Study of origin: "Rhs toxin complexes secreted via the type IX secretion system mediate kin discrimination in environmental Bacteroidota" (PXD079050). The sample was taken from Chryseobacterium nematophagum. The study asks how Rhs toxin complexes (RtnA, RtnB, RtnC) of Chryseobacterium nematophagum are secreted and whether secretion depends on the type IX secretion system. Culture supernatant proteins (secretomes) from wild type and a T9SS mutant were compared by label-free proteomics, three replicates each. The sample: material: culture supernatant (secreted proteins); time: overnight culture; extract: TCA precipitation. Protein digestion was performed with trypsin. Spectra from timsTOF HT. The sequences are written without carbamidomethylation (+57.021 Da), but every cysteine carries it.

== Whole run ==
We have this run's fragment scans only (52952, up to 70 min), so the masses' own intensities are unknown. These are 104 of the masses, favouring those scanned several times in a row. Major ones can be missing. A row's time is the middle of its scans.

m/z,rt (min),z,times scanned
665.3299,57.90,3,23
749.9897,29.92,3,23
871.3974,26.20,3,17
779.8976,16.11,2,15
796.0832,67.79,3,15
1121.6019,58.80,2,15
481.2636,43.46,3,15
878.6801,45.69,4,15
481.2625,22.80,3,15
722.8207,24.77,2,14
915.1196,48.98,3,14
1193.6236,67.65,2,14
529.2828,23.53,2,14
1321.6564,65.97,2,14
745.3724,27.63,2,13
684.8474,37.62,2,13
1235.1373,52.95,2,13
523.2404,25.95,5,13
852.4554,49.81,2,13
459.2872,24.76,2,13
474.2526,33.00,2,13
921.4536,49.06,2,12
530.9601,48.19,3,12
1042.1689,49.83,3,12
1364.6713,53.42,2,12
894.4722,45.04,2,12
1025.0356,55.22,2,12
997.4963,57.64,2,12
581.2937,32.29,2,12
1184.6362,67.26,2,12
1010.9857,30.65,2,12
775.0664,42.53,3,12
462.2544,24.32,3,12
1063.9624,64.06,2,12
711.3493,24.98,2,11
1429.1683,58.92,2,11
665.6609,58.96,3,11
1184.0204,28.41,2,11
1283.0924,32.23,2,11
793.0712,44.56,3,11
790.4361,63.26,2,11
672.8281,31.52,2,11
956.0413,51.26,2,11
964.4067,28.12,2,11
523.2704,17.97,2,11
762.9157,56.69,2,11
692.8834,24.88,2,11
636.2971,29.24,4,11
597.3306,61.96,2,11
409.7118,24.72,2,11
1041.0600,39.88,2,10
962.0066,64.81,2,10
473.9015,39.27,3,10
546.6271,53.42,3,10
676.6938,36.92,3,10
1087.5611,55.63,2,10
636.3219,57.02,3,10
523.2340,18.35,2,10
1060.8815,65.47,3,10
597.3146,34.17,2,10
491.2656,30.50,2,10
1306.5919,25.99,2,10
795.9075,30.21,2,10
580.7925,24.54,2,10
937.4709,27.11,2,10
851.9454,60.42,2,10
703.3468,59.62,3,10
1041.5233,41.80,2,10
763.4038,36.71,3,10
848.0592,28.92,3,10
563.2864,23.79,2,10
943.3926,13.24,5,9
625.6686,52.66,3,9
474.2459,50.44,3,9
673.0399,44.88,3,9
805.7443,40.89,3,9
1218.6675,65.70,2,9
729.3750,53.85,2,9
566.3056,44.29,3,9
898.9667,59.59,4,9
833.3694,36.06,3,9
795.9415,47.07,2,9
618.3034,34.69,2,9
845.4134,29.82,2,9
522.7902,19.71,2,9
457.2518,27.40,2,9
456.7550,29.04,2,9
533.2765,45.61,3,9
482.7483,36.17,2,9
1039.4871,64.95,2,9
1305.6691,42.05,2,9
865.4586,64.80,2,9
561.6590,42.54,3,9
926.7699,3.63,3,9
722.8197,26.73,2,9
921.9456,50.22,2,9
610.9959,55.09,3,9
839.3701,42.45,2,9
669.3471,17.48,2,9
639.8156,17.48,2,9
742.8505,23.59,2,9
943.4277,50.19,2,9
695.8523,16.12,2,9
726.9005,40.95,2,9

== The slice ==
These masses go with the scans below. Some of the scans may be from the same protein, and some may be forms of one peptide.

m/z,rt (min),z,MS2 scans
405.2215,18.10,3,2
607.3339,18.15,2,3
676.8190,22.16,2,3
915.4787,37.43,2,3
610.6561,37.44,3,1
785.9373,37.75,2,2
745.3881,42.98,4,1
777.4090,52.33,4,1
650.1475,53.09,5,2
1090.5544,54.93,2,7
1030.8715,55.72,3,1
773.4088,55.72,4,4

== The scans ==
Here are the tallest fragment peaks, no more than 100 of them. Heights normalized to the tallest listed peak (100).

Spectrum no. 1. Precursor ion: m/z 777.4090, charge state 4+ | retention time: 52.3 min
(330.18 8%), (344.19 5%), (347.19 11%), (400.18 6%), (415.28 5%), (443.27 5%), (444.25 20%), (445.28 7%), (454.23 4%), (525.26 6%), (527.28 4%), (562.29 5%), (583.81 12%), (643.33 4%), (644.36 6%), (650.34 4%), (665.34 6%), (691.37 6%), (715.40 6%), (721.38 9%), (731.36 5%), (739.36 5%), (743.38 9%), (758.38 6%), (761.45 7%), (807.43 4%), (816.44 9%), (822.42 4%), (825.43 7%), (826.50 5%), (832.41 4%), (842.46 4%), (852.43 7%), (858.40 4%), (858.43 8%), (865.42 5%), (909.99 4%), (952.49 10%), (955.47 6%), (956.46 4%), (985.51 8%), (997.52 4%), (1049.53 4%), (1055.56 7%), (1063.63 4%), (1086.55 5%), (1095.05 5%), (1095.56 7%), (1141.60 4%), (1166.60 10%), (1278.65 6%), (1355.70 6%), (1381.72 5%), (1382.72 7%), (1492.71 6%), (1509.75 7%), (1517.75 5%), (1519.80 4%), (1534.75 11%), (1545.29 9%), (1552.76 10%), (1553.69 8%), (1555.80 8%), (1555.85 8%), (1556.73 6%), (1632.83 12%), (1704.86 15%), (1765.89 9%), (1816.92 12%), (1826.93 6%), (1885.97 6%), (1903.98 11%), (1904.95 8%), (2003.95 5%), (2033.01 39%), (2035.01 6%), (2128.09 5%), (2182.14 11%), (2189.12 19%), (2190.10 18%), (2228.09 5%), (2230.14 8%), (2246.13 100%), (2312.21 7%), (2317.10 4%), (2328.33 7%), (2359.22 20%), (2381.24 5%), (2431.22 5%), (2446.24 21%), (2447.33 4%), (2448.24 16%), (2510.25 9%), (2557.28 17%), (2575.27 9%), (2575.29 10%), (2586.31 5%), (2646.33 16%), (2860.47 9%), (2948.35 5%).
Match: VFTLAESLGGVESLANHPALM[Oxidation]THASIPAEK (prob. 99%)
Source protein: Cystathionine gamma-synthase (D1632_07200, A0A3M7LBQ6)
Explained peaks: 330.18 -> b3-H2O | 347.19 -> y3 | 443.27 -> b4-H2O | 444.25 -> y4 | 643.33 -> b6-H2O | 644.36 -> y6 | 691.37 -> y13²⁺ | 715.40 -> y7 | 852.43 -> y16²⁺ | 952.49 -> y18²⁺ | 1086.55 -> y21-NH3²⁺ | 1095.05 -> y21²⁺ | 1381.72 -> y13 | 1382.72 -> y13 M+1 | 1632.83 -> y15 | 1816.92 -> y17 | 1885.97 -> y18-H2O | 1903.98 -> y18 | 2033.01 -> y19 | 2182.14 -> y22-CH4SO | 2189.12 -> y21 | 2228.09 -> y22-H2O | 2246.13 -> y22 | 2359.22 -> y23 | 2446.24 -> y24 | 2557.28 -> y25-H2O | 2575.29 -> y25 | 2646.33 -> y26 | 2860.47 -> y28

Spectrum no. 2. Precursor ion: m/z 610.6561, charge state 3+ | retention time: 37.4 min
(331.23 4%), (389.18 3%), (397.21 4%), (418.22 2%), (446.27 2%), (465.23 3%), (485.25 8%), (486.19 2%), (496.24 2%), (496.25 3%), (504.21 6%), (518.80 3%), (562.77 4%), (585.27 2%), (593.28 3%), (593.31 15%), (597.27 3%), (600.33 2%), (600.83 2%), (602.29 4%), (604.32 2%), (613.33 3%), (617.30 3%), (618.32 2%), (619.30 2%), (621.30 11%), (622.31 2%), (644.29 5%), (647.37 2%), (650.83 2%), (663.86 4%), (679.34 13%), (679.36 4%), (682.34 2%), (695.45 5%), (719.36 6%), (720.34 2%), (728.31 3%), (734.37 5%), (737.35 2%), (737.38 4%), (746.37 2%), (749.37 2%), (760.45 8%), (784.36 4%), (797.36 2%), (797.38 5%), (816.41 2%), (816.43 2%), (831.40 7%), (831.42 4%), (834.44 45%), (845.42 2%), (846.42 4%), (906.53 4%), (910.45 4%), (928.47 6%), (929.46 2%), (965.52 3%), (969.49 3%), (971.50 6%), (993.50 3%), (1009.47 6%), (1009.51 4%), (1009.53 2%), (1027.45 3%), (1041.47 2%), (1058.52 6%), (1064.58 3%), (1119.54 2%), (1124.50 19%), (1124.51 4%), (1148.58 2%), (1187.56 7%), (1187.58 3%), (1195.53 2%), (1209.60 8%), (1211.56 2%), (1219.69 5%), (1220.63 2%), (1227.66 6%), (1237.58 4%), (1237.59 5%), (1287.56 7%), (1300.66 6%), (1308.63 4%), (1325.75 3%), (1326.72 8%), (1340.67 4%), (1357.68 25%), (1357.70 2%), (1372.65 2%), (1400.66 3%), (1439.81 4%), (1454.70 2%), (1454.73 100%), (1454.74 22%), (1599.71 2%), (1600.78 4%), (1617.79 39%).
Match: VIYPGLESHPQYDLAK (prob. 99%)
Source protein: Cystathionine gamma-synthase (D1632_07200, A0A3M7LBQ6)
Explained peaks: 331.23 -> y3 | 389.18 -> internal-PQY | 397.21 -> internal-PGLE | 446.27 -> y4 | 504.21 -> internal-PQYD | 617.30 -> internal-PQYDL | 621.30 -> internal-PGLESH | 650.83 -> y11²⁺ | 679.34 -> y12²⁺ | 737.38 -> y6 | 816.43 -> y7-H2O | 834.44 -> y7 | 971.50 -> y8 | 1058.52 -> y9 | 1187.56 -> y10 | 1300.66 -> y11 | 1357.68 -> y12 | 1454.73 -> y13 | 1600.78 -> y14-NH3 | 1617.79 -> y14

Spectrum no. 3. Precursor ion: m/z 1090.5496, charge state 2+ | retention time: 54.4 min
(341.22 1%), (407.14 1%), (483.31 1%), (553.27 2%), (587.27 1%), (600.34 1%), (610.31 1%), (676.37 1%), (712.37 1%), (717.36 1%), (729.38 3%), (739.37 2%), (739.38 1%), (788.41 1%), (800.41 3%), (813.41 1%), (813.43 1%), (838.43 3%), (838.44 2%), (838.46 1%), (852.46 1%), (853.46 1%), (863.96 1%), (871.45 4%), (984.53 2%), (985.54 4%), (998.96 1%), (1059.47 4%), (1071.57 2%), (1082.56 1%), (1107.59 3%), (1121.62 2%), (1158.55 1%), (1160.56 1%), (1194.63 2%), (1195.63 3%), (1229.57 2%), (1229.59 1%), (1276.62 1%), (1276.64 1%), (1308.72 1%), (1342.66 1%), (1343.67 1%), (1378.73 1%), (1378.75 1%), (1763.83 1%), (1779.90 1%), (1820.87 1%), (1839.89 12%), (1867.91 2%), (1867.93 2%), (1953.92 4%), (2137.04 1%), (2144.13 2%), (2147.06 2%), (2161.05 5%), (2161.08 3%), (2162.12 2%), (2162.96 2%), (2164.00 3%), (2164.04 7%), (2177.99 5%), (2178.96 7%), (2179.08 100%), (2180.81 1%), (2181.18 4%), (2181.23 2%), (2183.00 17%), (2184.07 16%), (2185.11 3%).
Match: LLNPGDEVIAVDDLYGGTYR (prob. 90%)
Source protein: Cystathionine gamma-synthase (D1632_07200, A0A3M7LBQ6)
Explained peaks: 341.22 -> b3 | 553.27 -> y5 | 712.37 -> y13-H2O²⁺ | 739.37 -> b7 | 838.43 -> b8 | 1059.47 -> y9 | 1121.62 -> b11 | 1158.55 -> y10 | 1229.59 -> y11 | 1342.66 -> y12 | 1343.67 -> y12 M+1 | 1839.89 -> y17 | 1953.92 -> y18
Probably mixed in: VIVSGGSEAAISPASIGGFSIMK/2 at m/z 1089.58, with 600.34 -> b7 | 729.38 -> b8 | 739.38 -> y7 | 800.41 -> b9 | 1071.57 -> b12 | 1107.59 -> y11 | 1194.63 -> y12 | 1378.75 -> y14 | 1779.90 -> y19

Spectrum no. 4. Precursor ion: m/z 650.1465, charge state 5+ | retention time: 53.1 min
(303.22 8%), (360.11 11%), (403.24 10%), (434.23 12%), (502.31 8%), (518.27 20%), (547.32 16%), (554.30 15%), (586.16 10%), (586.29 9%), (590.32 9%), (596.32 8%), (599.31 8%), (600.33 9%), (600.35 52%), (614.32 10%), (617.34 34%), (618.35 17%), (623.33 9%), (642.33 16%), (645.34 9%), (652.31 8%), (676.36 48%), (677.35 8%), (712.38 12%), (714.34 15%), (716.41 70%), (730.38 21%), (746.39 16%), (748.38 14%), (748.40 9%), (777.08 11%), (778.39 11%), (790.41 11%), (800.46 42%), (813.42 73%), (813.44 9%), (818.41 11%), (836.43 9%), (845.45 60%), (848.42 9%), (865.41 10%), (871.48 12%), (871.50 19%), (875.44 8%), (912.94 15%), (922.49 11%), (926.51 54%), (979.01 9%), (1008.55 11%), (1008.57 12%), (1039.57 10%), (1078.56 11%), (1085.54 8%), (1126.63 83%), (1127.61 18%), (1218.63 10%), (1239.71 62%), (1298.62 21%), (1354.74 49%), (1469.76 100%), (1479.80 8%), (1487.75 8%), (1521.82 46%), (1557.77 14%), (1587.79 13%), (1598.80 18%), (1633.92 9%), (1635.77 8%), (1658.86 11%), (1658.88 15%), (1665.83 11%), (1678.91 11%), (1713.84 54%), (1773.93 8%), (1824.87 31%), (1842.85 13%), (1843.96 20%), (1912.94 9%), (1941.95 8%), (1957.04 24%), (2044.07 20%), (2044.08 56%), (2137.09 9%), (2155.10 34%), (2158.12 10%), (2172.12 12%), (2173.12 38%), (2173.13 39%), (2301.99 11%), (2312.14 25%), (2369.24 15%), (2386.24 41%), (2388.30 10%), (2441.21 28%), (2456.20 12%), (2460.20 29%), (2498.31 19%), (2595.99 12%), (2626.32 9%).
Compared with scan 1, the neutral mass is about 140.09 Da heavier. Moved by the same mass, divided by the ion's charge: scan 1's y13 to 1521.82 (y14 here), y16²⁺ to 922.49 (y17²⁺ here), y17 to 1957.04 (y18 here), y18 to 2044.07 (y19 here), y19 to 2173.12 (y20 here).
Match: VFTLAESLGGVESLANHPALMTHASIPAEKR (prob. 90%)
Source protein: Cystathionine gamma-synthase (D1632_07200, A0A3M7LBQ6)
Explained peaks: 303.22 -> y2 | 600.35 -> y5 | 730.38 -> b7-H2O | 748.38 -> b7 | 777.08 -> y22³⁺ | 800.46 -> y7 | 871.50 -> y8 | 922.49 -> y17²⁺ | 979.01 -> y18²⁺ | 1008.57 -> y9 | 1078.56 -> y20-NH3²⁺ | 1127.61 -> y21-H2O²⁺ | 1521.82 -> y14 | 1658.88 -> y15 | 1843.96 -> y17 | 1957.04 -> y18 | 2044.07 -> y19 | 2155.10 -> y20-H2O | 2173.12 -> y20 | 2312.14 -> y22-NH3 | 2369.24 -> y23-NH3 | 2386.24 -> y23

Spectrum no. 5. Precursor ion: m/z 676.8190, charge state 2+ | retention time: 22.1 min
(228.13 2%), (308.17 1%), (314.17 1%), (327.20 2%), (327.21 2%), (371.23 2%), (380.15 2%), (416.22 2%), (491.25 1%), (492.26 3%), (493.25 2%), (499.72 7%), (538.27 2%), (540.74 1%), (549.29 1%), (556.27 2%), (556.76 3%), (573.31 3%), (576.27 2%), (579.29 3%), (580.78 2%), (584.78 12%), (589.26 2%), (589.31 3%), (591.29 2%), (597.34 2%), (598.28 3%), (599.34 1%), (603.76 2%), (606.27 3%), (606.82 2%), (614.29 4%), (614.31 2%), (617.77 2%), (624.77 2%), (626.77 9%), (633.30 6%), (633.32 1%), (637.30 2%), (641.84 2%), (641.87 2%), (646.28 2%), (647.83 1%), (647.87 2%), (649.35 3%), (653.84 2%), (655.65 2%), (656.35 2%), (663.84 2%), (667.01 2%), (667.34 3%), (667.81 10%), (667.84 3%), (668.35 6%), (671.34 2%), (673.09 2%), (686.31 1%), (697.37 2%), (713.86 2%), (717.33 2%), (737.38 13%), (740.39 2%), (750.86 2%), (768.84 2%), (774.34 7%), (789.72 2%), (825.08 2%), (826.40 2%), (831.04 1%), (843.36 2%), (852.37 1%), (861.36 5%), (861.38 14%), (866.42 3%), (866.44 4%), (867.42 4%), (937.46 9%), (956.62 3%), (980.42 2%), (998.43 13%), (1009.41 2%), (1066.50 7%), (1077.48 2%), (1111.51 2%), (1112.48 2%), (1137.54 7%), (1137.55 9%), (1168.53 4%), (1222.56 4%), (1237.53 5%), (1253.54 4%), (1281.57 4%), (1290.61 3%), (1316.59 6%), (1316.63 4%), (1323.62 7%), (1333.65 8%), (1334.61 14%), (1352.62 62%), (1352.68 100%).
Match: SPGIHSGYEYSR (prob. 99%)
Source protein: Cystathionine gamma-synthase (D1632_07200, A0A3M7LBQ6)
Explained peaks: 492.26 -> b5 | 499.72 -> y8²⁺ | 556.27 -> y9²⁺ | 579.29 -> b6 | 584.78 -> y10²⁺ | 624.77 -> y11-NH3²⁺ | 633.30 -> y11²⁺ | 667.81 -> precursor-H2O²⁺ | 717.33 -> y5 | 774.34 -> y6 | 843.36 -> y7-H2O | 861.38 -> y7 | 980.42 -> y8-H2O | 998.43 -> y8 | 1111.51 -> y9 | 1168.53 -> y10

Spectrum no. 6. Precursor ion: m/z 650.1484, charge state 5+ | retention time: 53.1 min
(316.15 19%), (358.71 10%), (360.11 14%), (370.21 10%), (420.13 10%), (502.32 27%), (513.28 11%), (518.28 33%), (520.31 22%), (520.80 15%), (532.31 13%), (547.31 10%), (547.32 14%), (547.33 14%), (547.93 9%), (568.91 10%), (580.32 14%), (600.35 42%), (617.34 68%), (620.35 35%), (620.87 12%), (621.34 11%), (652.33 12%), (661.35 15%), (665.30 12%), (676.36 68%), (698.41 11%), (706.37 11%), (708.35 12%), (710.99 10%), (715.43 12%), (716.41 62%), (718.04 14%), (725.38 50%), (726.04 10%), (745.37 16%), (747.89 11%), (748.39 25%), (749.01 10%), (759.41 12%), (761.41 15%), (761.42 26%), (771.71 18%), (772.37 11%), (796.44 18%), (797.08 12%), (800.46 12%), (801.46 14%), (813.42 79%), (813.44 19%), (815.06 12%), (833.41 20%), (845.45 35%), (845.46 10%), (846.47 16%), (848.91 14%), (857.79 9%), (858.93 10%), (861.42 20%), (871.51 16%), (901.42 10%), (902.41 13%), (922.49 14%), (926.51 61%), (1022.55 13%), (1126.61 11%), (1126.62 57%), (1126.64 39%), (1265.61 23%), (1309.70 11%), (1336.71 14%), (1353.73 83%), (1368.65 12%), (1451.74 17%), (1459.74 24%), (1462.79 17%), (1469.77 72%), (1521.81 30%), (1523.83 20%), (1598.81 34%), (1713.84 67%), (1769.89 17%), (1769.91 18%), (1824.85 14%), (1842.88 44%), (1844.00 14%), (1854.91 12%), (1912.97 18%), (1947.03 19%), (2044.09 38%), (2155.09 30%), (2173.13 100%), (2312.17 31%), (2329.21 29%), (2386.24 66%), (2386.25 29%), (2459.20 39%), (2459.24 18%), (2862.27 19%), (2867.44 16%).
Same precursor as scan 4 and at about the same time. Recurring here: that scan's y5, y7, y8, y14, y17²⁺, y19, y20 and y23.
Match: VFTLAESLGGVESLANHPALMTHASIPAEKR (prob. 90%)
Source protein: Cystathionine gamma-synthase (D1632_07200, A0A3M7LBQ6)
Explained peaks: 316.15 -> internal-VES | 532.31 -> b5 | 600.35 -> y5 | 661.35 -> b6 | 748.39 -> b7 | 761.41 -> y14²⁺ | 800.46 -> y7 | 871.51 -> y8 | 922.49 -> y17²⁺ | 1022.55 -> y19²⁺ | 1336.71 -> y12-NH3 | 1353.73 -> y12 | 1521.81 -> y14 | 2044.09 -> y19 | 2155.09 -> y20-H2O | 2173.13 -> y20 | 2312.17 -> y22-NH3 | 2329.21 -> y22 | 2386.24 -> y23

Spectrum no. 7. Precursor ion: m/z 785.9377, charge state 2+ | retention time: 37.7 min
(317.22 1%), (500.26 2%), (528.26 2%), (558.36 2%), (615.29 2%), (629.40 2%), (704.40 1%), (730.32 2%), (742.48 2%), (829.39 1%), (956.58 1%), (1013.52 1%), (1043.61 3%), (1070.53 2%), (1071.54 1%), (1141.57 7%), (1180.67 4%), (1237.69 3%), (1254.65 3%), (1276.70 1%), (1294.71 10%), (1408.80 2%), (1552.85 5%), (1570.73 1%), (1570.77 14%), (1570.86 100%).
Match: YLGGHSDVIAGALVAK (prob. 99%)
Source protein: Cystathionine gamma-synthase (D1632_07200, A0A3M7LBQ6)
Explained peaks: 317.22 -> y3 | 500.26 -> a5 | 528.26 -> b5 | 558.36 -> y6 | 615.29 -> b6 | 629.40 -> y7 | 704.40 -> y15²⁺ | 730.32 -> b7 | 742.48 -> y8 | 829.39 -> b8 | 956.58 -> y10 | 1013.52 -> b10 | 1043.61 -> y11 | 1070.53 -> b11 | 1141.57 -> b12 | 1180.67 -> y12 | 1237.69 -> y13 | 1254.65 -> b13 | 1276.70 -> y14-H2O | 1294.71 -> y14 | 1570.86 -> precursor

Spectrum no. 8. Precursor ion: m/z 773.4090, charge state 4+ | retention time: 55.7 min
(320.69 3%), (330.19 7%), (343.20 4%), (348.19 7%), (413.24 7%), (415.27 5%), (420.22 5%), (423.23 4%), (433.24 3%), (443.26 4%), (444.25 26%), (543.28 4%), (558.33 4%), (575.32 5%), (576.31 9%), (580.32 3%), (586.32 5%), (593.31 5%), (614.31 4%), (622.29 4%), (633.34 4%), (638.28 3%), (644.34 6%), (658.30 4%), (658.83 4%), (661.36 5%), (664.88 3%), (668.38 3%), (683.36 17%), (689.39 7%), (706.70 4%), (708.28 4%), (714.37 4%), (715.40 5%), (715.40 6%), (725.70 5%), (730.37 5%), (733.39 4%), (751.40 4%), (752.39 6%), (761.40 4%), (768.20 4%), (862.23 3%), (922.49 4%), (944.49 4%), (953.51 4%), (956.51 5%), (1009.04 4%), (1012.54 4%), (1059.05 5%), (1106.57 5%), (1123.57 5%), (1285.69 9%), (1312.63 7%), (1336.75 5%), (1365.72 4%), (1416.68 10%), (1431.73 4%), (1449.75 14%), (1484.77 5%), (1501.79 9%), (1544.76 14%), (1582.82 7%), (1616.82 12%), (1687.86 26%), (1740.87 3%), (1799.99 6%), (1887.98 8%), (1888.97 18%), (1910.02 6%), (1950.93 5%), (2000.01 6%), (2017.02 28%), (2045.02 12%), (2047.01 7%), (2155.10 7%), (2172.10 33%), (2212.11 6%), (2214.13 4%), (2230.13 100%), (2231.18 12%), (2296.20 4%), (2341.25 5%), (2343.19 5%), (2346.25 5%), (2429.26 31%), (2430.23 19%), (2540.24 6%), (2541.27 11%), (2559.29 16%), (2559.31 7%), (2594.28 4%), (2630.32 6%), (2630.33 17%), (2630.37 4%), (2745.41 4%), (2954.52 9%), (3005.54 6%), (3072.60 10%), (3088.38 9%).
Relative to scan 1, this peptide measures about 16.00 Da lighter. Shared peaks include scan 1's y4 and y7. Moved by the same mass, divided by the ion's charge: that scan's y13 to 1365.72, y13²⁺ to 683.36, y15 to 1616.82, y18 to 1887.98, y18²⁺ to 944.49.
Match: VFTLAESLGGVESLANHPALMTHASIPAEK (prob. 90%)
Source protein: Cystathionine gamma-synthase (D1632_07200, A0A3M7LBQ6)
Explained peaks: 330.19 -> b3-H2O | 348.19 -> b3 | 443.26 -> b4-H2O | 444.25 -> y4 | 661.36 -> b6 | 683.36 -> y13²⁺ | 715.40 -> y7 | 730.37 -> b7-H2O | 944.49 -> y18²⁺ | 953.51 -> y9 | 1106.57 -> y22-H2O²⁺ | 1365.72 -> y13 | 1484.77 -> y14-H2O | 1616.82 -> y15 | 1687.86 -> y16 | 1887.98 -> y18 | 1888.97 -> y18 M+1 | 2000.01 -> y19-NH3 | 2017.02 -> y19 | 2155.10 -> y21-H2O | 2212.11 -> y22-H2O | 2230.13 -> y22 | 2430.23 -> y24 | 2541.27 -> y25-H2O | 2559.29 -> y25 | 2630.32 -> y26 | 2630.33 -> b26-NH3

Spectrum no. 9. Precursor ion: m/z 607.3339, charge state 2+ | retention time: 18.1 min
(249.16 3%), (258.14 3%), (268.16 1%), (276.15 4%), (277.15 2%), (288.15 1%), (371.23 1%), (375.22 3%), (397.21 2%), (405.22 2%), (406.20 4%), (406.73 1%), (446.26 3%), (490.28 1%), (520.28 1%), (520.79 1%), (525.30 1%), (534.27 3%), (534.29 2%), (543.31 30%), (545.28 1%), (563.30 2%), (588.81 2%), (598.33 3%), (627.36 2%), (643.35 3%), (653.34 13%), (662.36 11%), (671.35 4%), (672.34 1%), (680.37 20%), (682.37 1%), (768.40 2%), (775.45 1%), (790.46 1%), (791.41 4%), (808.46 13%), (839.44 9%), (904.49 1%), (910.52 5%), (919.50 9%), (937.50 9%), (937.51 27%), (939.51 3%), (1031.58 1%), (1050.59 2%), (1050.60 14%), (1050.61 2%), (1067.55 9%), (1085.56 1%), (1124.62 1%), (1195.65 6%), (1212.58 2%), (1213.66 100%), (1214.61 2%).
Match: YLEKHPAVEK (prob. 99%)
Source protein: Cystathionine gamma-synthase (D1632_07200, A0A3M7LBQ6)
Explained peaks: 249.16 -> a2 | 258.14 -> y2-H2O | 276.15 -> y2 | 277.15 -> b2 | 371.23 -> internal-LEK | 375.22 -> y3 | 405.22 -> internal-HPAV | 406.20 -> b3 | 446.26 -> y4 | 525.30 -> y5-H2O | 534.29 -> b4 | 543.31 -> y5 | 598.33 -> precursor-H2O²⁺ | 643.35 -> a5 | 653.34 -> b5-H2O | 662.36 -> y6-H2O | 671.35 -> b5 | 680.37 -> y6 | 768.40 -> b6 | 790.46 -> y7-H2O | 808.46 -> y7 | 839.44 -> b7 | 919.50 -> y8-H2O | 937.51 -> y8 | 1050.60 -> y9 | 1067.55 -> b9 | 1213.66 -> precursor

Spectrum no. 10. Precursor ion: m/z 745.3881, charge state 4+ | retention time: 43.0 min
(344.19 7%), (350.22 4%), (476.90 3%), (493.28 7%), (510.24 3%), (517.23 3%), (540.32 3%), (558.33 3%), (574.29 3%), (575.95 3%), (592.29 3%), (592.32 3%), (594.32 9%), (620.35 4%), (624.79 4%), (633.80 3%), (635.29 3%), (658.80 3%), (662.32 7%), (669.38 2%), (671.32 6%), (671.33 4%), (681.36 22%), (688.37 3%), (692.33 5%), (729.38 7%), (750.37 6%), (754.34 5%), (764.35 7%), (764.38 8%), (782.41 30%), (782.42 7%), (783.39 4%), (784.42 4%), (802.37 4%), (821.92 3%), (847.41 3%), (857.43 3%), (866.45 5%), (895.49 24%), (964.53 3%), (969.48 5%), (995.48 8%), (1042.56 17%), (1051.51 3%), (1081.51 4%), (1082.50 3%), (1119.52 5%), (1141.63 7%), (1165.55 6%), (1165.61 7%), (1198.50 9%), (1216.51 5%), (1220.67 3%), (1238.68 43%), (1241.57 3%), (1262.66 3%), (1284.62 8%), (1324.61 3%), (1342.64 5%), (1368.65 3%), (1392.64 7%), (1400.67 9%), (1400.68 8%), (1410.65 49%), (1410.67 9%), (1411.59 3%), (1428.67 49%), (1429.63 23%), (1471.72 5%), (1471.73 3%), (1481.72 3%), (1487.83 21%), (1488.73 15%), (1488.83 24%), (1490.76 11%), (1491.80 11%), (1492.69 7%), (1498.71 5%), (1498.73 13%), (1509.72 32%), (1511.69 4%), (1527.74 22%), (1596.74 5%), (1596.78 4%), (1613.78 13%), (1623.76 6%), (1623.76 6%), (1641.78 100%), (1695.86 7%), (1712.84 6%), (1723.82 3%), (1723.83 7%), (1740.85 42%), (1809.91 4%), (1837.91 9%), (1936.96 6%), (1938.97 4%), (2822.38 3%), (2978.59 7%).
Match: VIHGGQHHESTTGSVNVPVFLTSTFAQK (prob. 99%)
Source protein: Cystathionine gamma-synthase (D1632_07200, A0A3M7LBQ6)
Explained peaks: 350.22 -> b3 | 476.90 -> b14³⁺ | 493.28 -> y4 | 558.33 -> internal-PVFLT | 592.29 -> b11²⁺ | 592.32 -> b6 | 594.32 -> y5 | 633.80 -> b12-H2O²⁺ | 662.32 -> b13-H2O²⁺ | 669.38 -> y12²⁺ | 671.32 -> b13²⁺ | 681.36 -> y6 | 729.38 -> b7 | 764.38 -> b15²⁺ | 782.41 -> y7 | 866.45 -> b8 | 895.49 -> y8 | 995.48 -> b9 | 1042.56 -> y9 | 1082.50 -> b10 | 1141.63 -> y10 | 1165.55 -> b11-H2O | 1220.67 -> y11-H2O | 1238.68 -> y11 | 1284.62 -> b12 | 1324.61 -> b13-NH3 | 1400.67 -> a14 | 1410.65 -> b14-H2O | 1428.67 -> b14 | 1509.72 -> b15-H2O | 1527.74 -> b15 | 1613.78 -> a16 | 1623.76 -> b16-H2O | 1641.78 -> b16 | 1712.84 -> a17 | 1723.82 -> b17-NH3 | 1740.85 -> b17 | 1809.91 -> a18 | 1837.91 -> b18 | 1936.96 -> b19

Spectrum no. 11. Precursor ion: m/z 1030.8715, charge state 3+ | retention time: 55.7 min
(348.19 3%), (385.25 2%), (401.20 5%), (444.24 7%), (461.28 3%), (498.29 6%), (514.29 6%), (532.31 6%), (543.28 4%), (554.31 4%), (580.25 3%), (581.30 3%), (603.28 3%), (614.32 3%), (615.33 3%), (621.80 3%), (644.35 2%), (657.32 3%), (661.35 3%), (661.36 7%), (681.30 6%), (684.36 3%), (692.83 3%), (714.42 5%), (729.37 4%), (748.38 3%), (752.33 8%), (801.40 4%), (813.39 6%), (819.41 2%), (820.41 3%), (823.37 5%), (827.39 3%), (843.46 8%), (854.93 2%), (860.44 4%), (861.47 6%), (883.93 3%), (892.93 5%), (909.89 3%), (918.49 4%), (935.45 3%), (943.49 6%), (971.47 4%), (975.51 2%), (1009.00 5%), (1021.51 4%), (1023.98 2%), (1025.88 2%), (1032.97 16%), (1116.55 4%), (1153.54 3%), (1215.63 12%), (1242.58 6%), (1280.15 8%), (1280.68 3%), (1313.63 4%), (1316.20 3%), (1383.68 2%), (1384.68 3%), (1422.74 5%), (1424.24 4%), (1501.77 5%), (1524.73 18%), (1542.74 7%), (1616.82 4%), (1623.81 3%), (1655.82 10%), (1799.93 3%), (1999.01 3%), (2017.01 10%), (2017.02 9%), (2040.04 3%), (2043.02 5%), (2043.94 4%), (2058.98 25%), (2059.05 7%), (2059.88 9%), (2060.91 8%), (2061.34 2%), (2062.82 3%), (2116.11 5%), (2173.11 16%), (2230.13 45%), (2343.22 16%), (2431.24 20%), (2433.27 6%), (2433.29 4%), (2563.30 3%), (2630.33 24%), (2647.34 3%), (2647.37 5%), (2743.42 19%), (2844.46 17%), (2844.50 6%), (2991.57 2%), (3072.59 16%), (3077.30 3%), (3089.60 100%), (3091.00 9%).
The same neutral mass as scan 8, at another charge and at about the same time. The peaks in common include that scan's b3, b6, y4, y15, y19, y22 and y26.
Match: VFTLAESLGGVESLANHPALMTHASIPAEK (prob. 90%)
Source protein: Cystathionine gamma-synthase (D1632_07200, A0A3M7LBQ6)
Explained peaks: 348.19 -> b3 | 401.20 -> internal-LAES | 444.24 -> y4 | 461.28 -> b4 | 532.31 -> b5 | 644.35 -> y6 | 661.36 -> b6 | 748.38 -> b7 | 843.46 -> b8-H2O | 854.93 -> b17-NH3²⁺ | 861.47 -> b8 | 918.49 -> b9 | 975.51 -> b10 | 1009.00 -> y19²⁺ | 1215.63 -> y24²⁺ | 1280.15 -> y25²⁺ | 1422.74 -> y28²⁺ | 1616.82 -> y15 | 1999.01 -> y19-H2O | 2017.02 -> y19 | 2116.11 -> y20 | 2173.11 -> y21 | 2230.13 -> y22 | 2343.22 -> y23 | 2630.33 -> y26 | 2647.34 -> b26 | 2743.42 -> y27 | 2844.46 -> y28 | 2991.57 -> y29

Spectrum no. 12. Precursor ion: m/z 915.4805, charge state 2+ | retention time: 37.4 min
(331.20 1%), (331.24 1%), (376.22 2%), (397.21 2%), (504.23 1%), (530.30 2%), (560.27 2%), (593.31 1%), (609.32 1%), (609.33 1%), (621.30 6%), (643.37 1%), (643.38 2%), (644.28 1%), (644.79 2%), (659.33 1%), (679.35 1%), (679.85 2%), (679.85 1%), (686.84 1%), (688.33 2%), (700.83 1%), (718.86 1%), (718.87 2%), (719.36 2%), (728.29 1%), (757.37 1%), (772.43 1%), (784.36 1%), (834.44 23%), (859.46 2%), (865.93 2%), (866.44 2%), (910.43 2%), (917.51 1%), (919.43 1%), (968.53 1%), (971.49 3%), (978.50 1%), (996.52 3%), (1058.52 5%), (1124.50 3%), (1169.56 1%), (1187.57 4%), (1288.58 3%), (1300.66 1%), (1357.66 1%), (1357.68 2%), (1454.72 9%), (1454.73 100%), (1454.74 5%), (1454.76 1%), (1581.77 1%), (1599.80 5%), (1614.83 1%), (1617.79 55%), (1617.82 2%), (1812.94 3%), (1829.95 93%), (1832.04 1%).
The same neutral mass as scan 2, at another charge and at about the same time. Shared peaks include that scan's y8, y9, y10, y11, y12, y12²⁺, y13 and y14.
Match: VIYPGLESHPQYDLAK (prob. 99%)
Source protein: Cystathionine gamma-synthase (D1632_07200, A0A3M7LBQ6)
Explained peaks: 331.24 -> y3 | 376.22 -> b3 | 530.30 -> b5 | 609.33 -> y5 | 621.30 -> internal-PGLESH | 643.38 -> b6 | 679.35 -> y12²⁺ | 679.85 -> y12²⁺ M+1 | 679.85 -> y12²⁺ M+1 | 688.33 -> internal-PQYDLA | 718.86 -> y13-H2O²⁺ | 719.36 -> y13-NH3²⁺ | 772.43 -> b7 | 834.44 -> y7 | 859.46 -> b8 | 865.93 -> y15²⁺ | 866.44 -> y15²⁺ M+1 | 971.49 -> y8 | 978.50 -> b9-H2O | 996.52 -> b9 | 1058.52 -> y9 | 1169.56 -> y10-H2O | 1187.57 -> y10 | 1300.66 -> y11 | 1357.68 -> y12 | 1454.73 -> y13 | 1599.80 -> y14-H2O | 1617.79 -> y14 | 1829.95 -> precursor

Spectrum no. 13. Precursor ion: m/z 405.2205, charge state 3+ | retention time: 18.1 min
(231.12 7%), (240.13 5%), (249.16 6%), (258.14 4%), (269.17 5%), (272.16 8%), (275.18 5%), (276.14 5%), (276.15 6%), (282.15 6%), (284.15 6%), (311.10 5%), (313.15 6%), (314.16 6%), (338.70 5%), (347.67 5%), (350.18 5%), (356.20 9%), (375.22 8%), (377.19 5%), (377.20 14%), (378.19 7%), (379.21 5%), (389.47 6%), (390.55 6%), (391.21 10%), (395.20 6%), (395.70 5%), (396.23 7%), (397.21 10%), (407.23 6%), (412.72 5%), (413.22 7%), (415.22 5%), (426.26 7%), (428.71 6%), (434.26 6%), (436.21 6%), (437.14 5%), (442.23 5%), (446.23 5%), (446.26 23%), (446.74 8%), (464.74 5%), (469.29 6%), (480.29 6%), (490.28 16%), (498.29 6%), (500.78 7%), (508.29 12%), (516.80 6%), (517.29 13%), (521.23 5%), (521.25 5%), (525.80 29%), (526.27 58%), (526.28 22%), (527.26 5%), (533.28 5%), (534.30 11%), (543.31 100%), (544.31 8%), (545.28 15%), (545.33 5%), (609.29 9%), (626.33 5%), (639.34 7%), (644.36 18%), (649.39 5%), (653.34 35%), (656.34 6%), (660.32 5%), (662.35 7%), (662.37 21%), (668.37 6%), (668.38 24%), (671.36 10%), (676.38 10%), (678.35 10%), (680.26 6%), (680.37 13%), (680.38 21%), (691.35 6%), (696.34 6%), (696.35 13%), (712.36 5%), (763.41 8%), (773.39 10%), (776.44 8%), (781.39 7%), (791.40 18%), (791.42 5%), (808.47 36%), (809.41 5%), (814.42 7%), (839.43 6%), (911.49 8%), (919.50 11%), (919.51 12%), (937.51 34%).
The same neutral mass as scan 9, at another charge and at about the same time. Recurring here: scan 9's b7, y2, y3, y4, y5, y6, y7 and y8.
Match: YLEKHPAVEK (prob. 90%)
Source protein: Cystathionine gamma-synthase (D1632_07200, A0A3M7LBQ6)
Explained peaks: 249.16 -> a2 | 258.14 -> y2-H2O | 272.16 -> y5²⁺ | 276.15 -> y2 | 375.22 -> y3 | 377.20 -> internal-EKH-H2O | 395.20 -> internal-EKH | 396.23 -> y7-NH3²⁺ | 397.21 -> internal-PAVE | 446.26 -> y4 | 508.29 -> internal-LEKH | 516.80 -> y9-H2O²⁺ | 517.29 -> y9-NH3²⁺ | 525.80 -> y9²⁺ | 526.28 -> y5-NH3 | 534.30 -> b4 | 543.31 -> y5 | 653.34 -> b5-H2O | 662.37 -> y6-H2O | 671.36 -> b5 | 680.37 -> y6 | 808.47 -> y7 | 839.43 -> b7 | 919.50 -> y8-H2O | 937.51 -> y8

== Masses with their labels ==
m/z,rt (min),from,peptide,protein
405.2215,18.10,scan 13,YLEKHPAVEK,Cystathionine gamma-synthase (A0A3M7LBQ6)
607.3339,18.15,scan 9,YLEKHPAVEK,Cystathionine gamma-synthase (A0A3M7LBQ6)
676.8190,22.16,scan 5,SPGIHSGYEYSR,Cystathionine gamma-synthase (A0A3M7LBQ6)
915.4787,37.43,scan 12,VIYPGLESHPQYDLAK,Cystathionine gamma-synthase (A0A3M7LBQ6)
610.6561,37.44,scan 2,VIYPGLESHPQYDLAK,Cystathionine gamma-synthase (A0A3M7LBQ6)
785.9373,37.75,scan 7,YLGGHSDVIAGALVAK,Cystathionine gamma-synthase (A0A3M7LBQ6)
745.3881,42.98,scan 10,VIHGGQHHESTTGSVNVPVFLTSTFAQK,Cystathionine gamma-synthase (A0A3M7LBQ6)
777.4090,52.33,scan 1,VFTLAESLGGVESLANHPALM[Oxidation]THASIPAEK,Cystathionine gamma-synthase (A0A3M7LBQ6)
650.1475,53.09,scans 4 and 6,VFTLAESLGGVESLANHPALMTHASIPAEKR,Cystathionine gamma-synthase (A0A3M7LBQ6)
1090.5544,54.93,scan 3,LLNPGDEVIAVDDLYGGTYR,Cystathionine gamma-synthase (A0A3M7LBQ6)
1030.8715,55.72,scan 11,VFTLAESLGGVESLANHPALMTHASIPAEK,Cystathionine gamma-synthase (A0A3M7LBQ6)
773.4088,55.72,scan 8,VFTLAESLGGVESLANHPALMTHASIPAEK,Cystathionine gamma-synthase (A0A3M7LBQ6)

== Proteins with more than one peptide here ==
- Scans 1, 2, 3, 4, 5, 6, 7, 8, 9, 10, 11, 12 and 13: 8 peptides of Cystathionine gamma-synthase (D1632_07200, A0A3M7LBQ6). These scans cover residues 7-46, 84-103, 196-211, 262-287 and 318-348 of its 379 residues.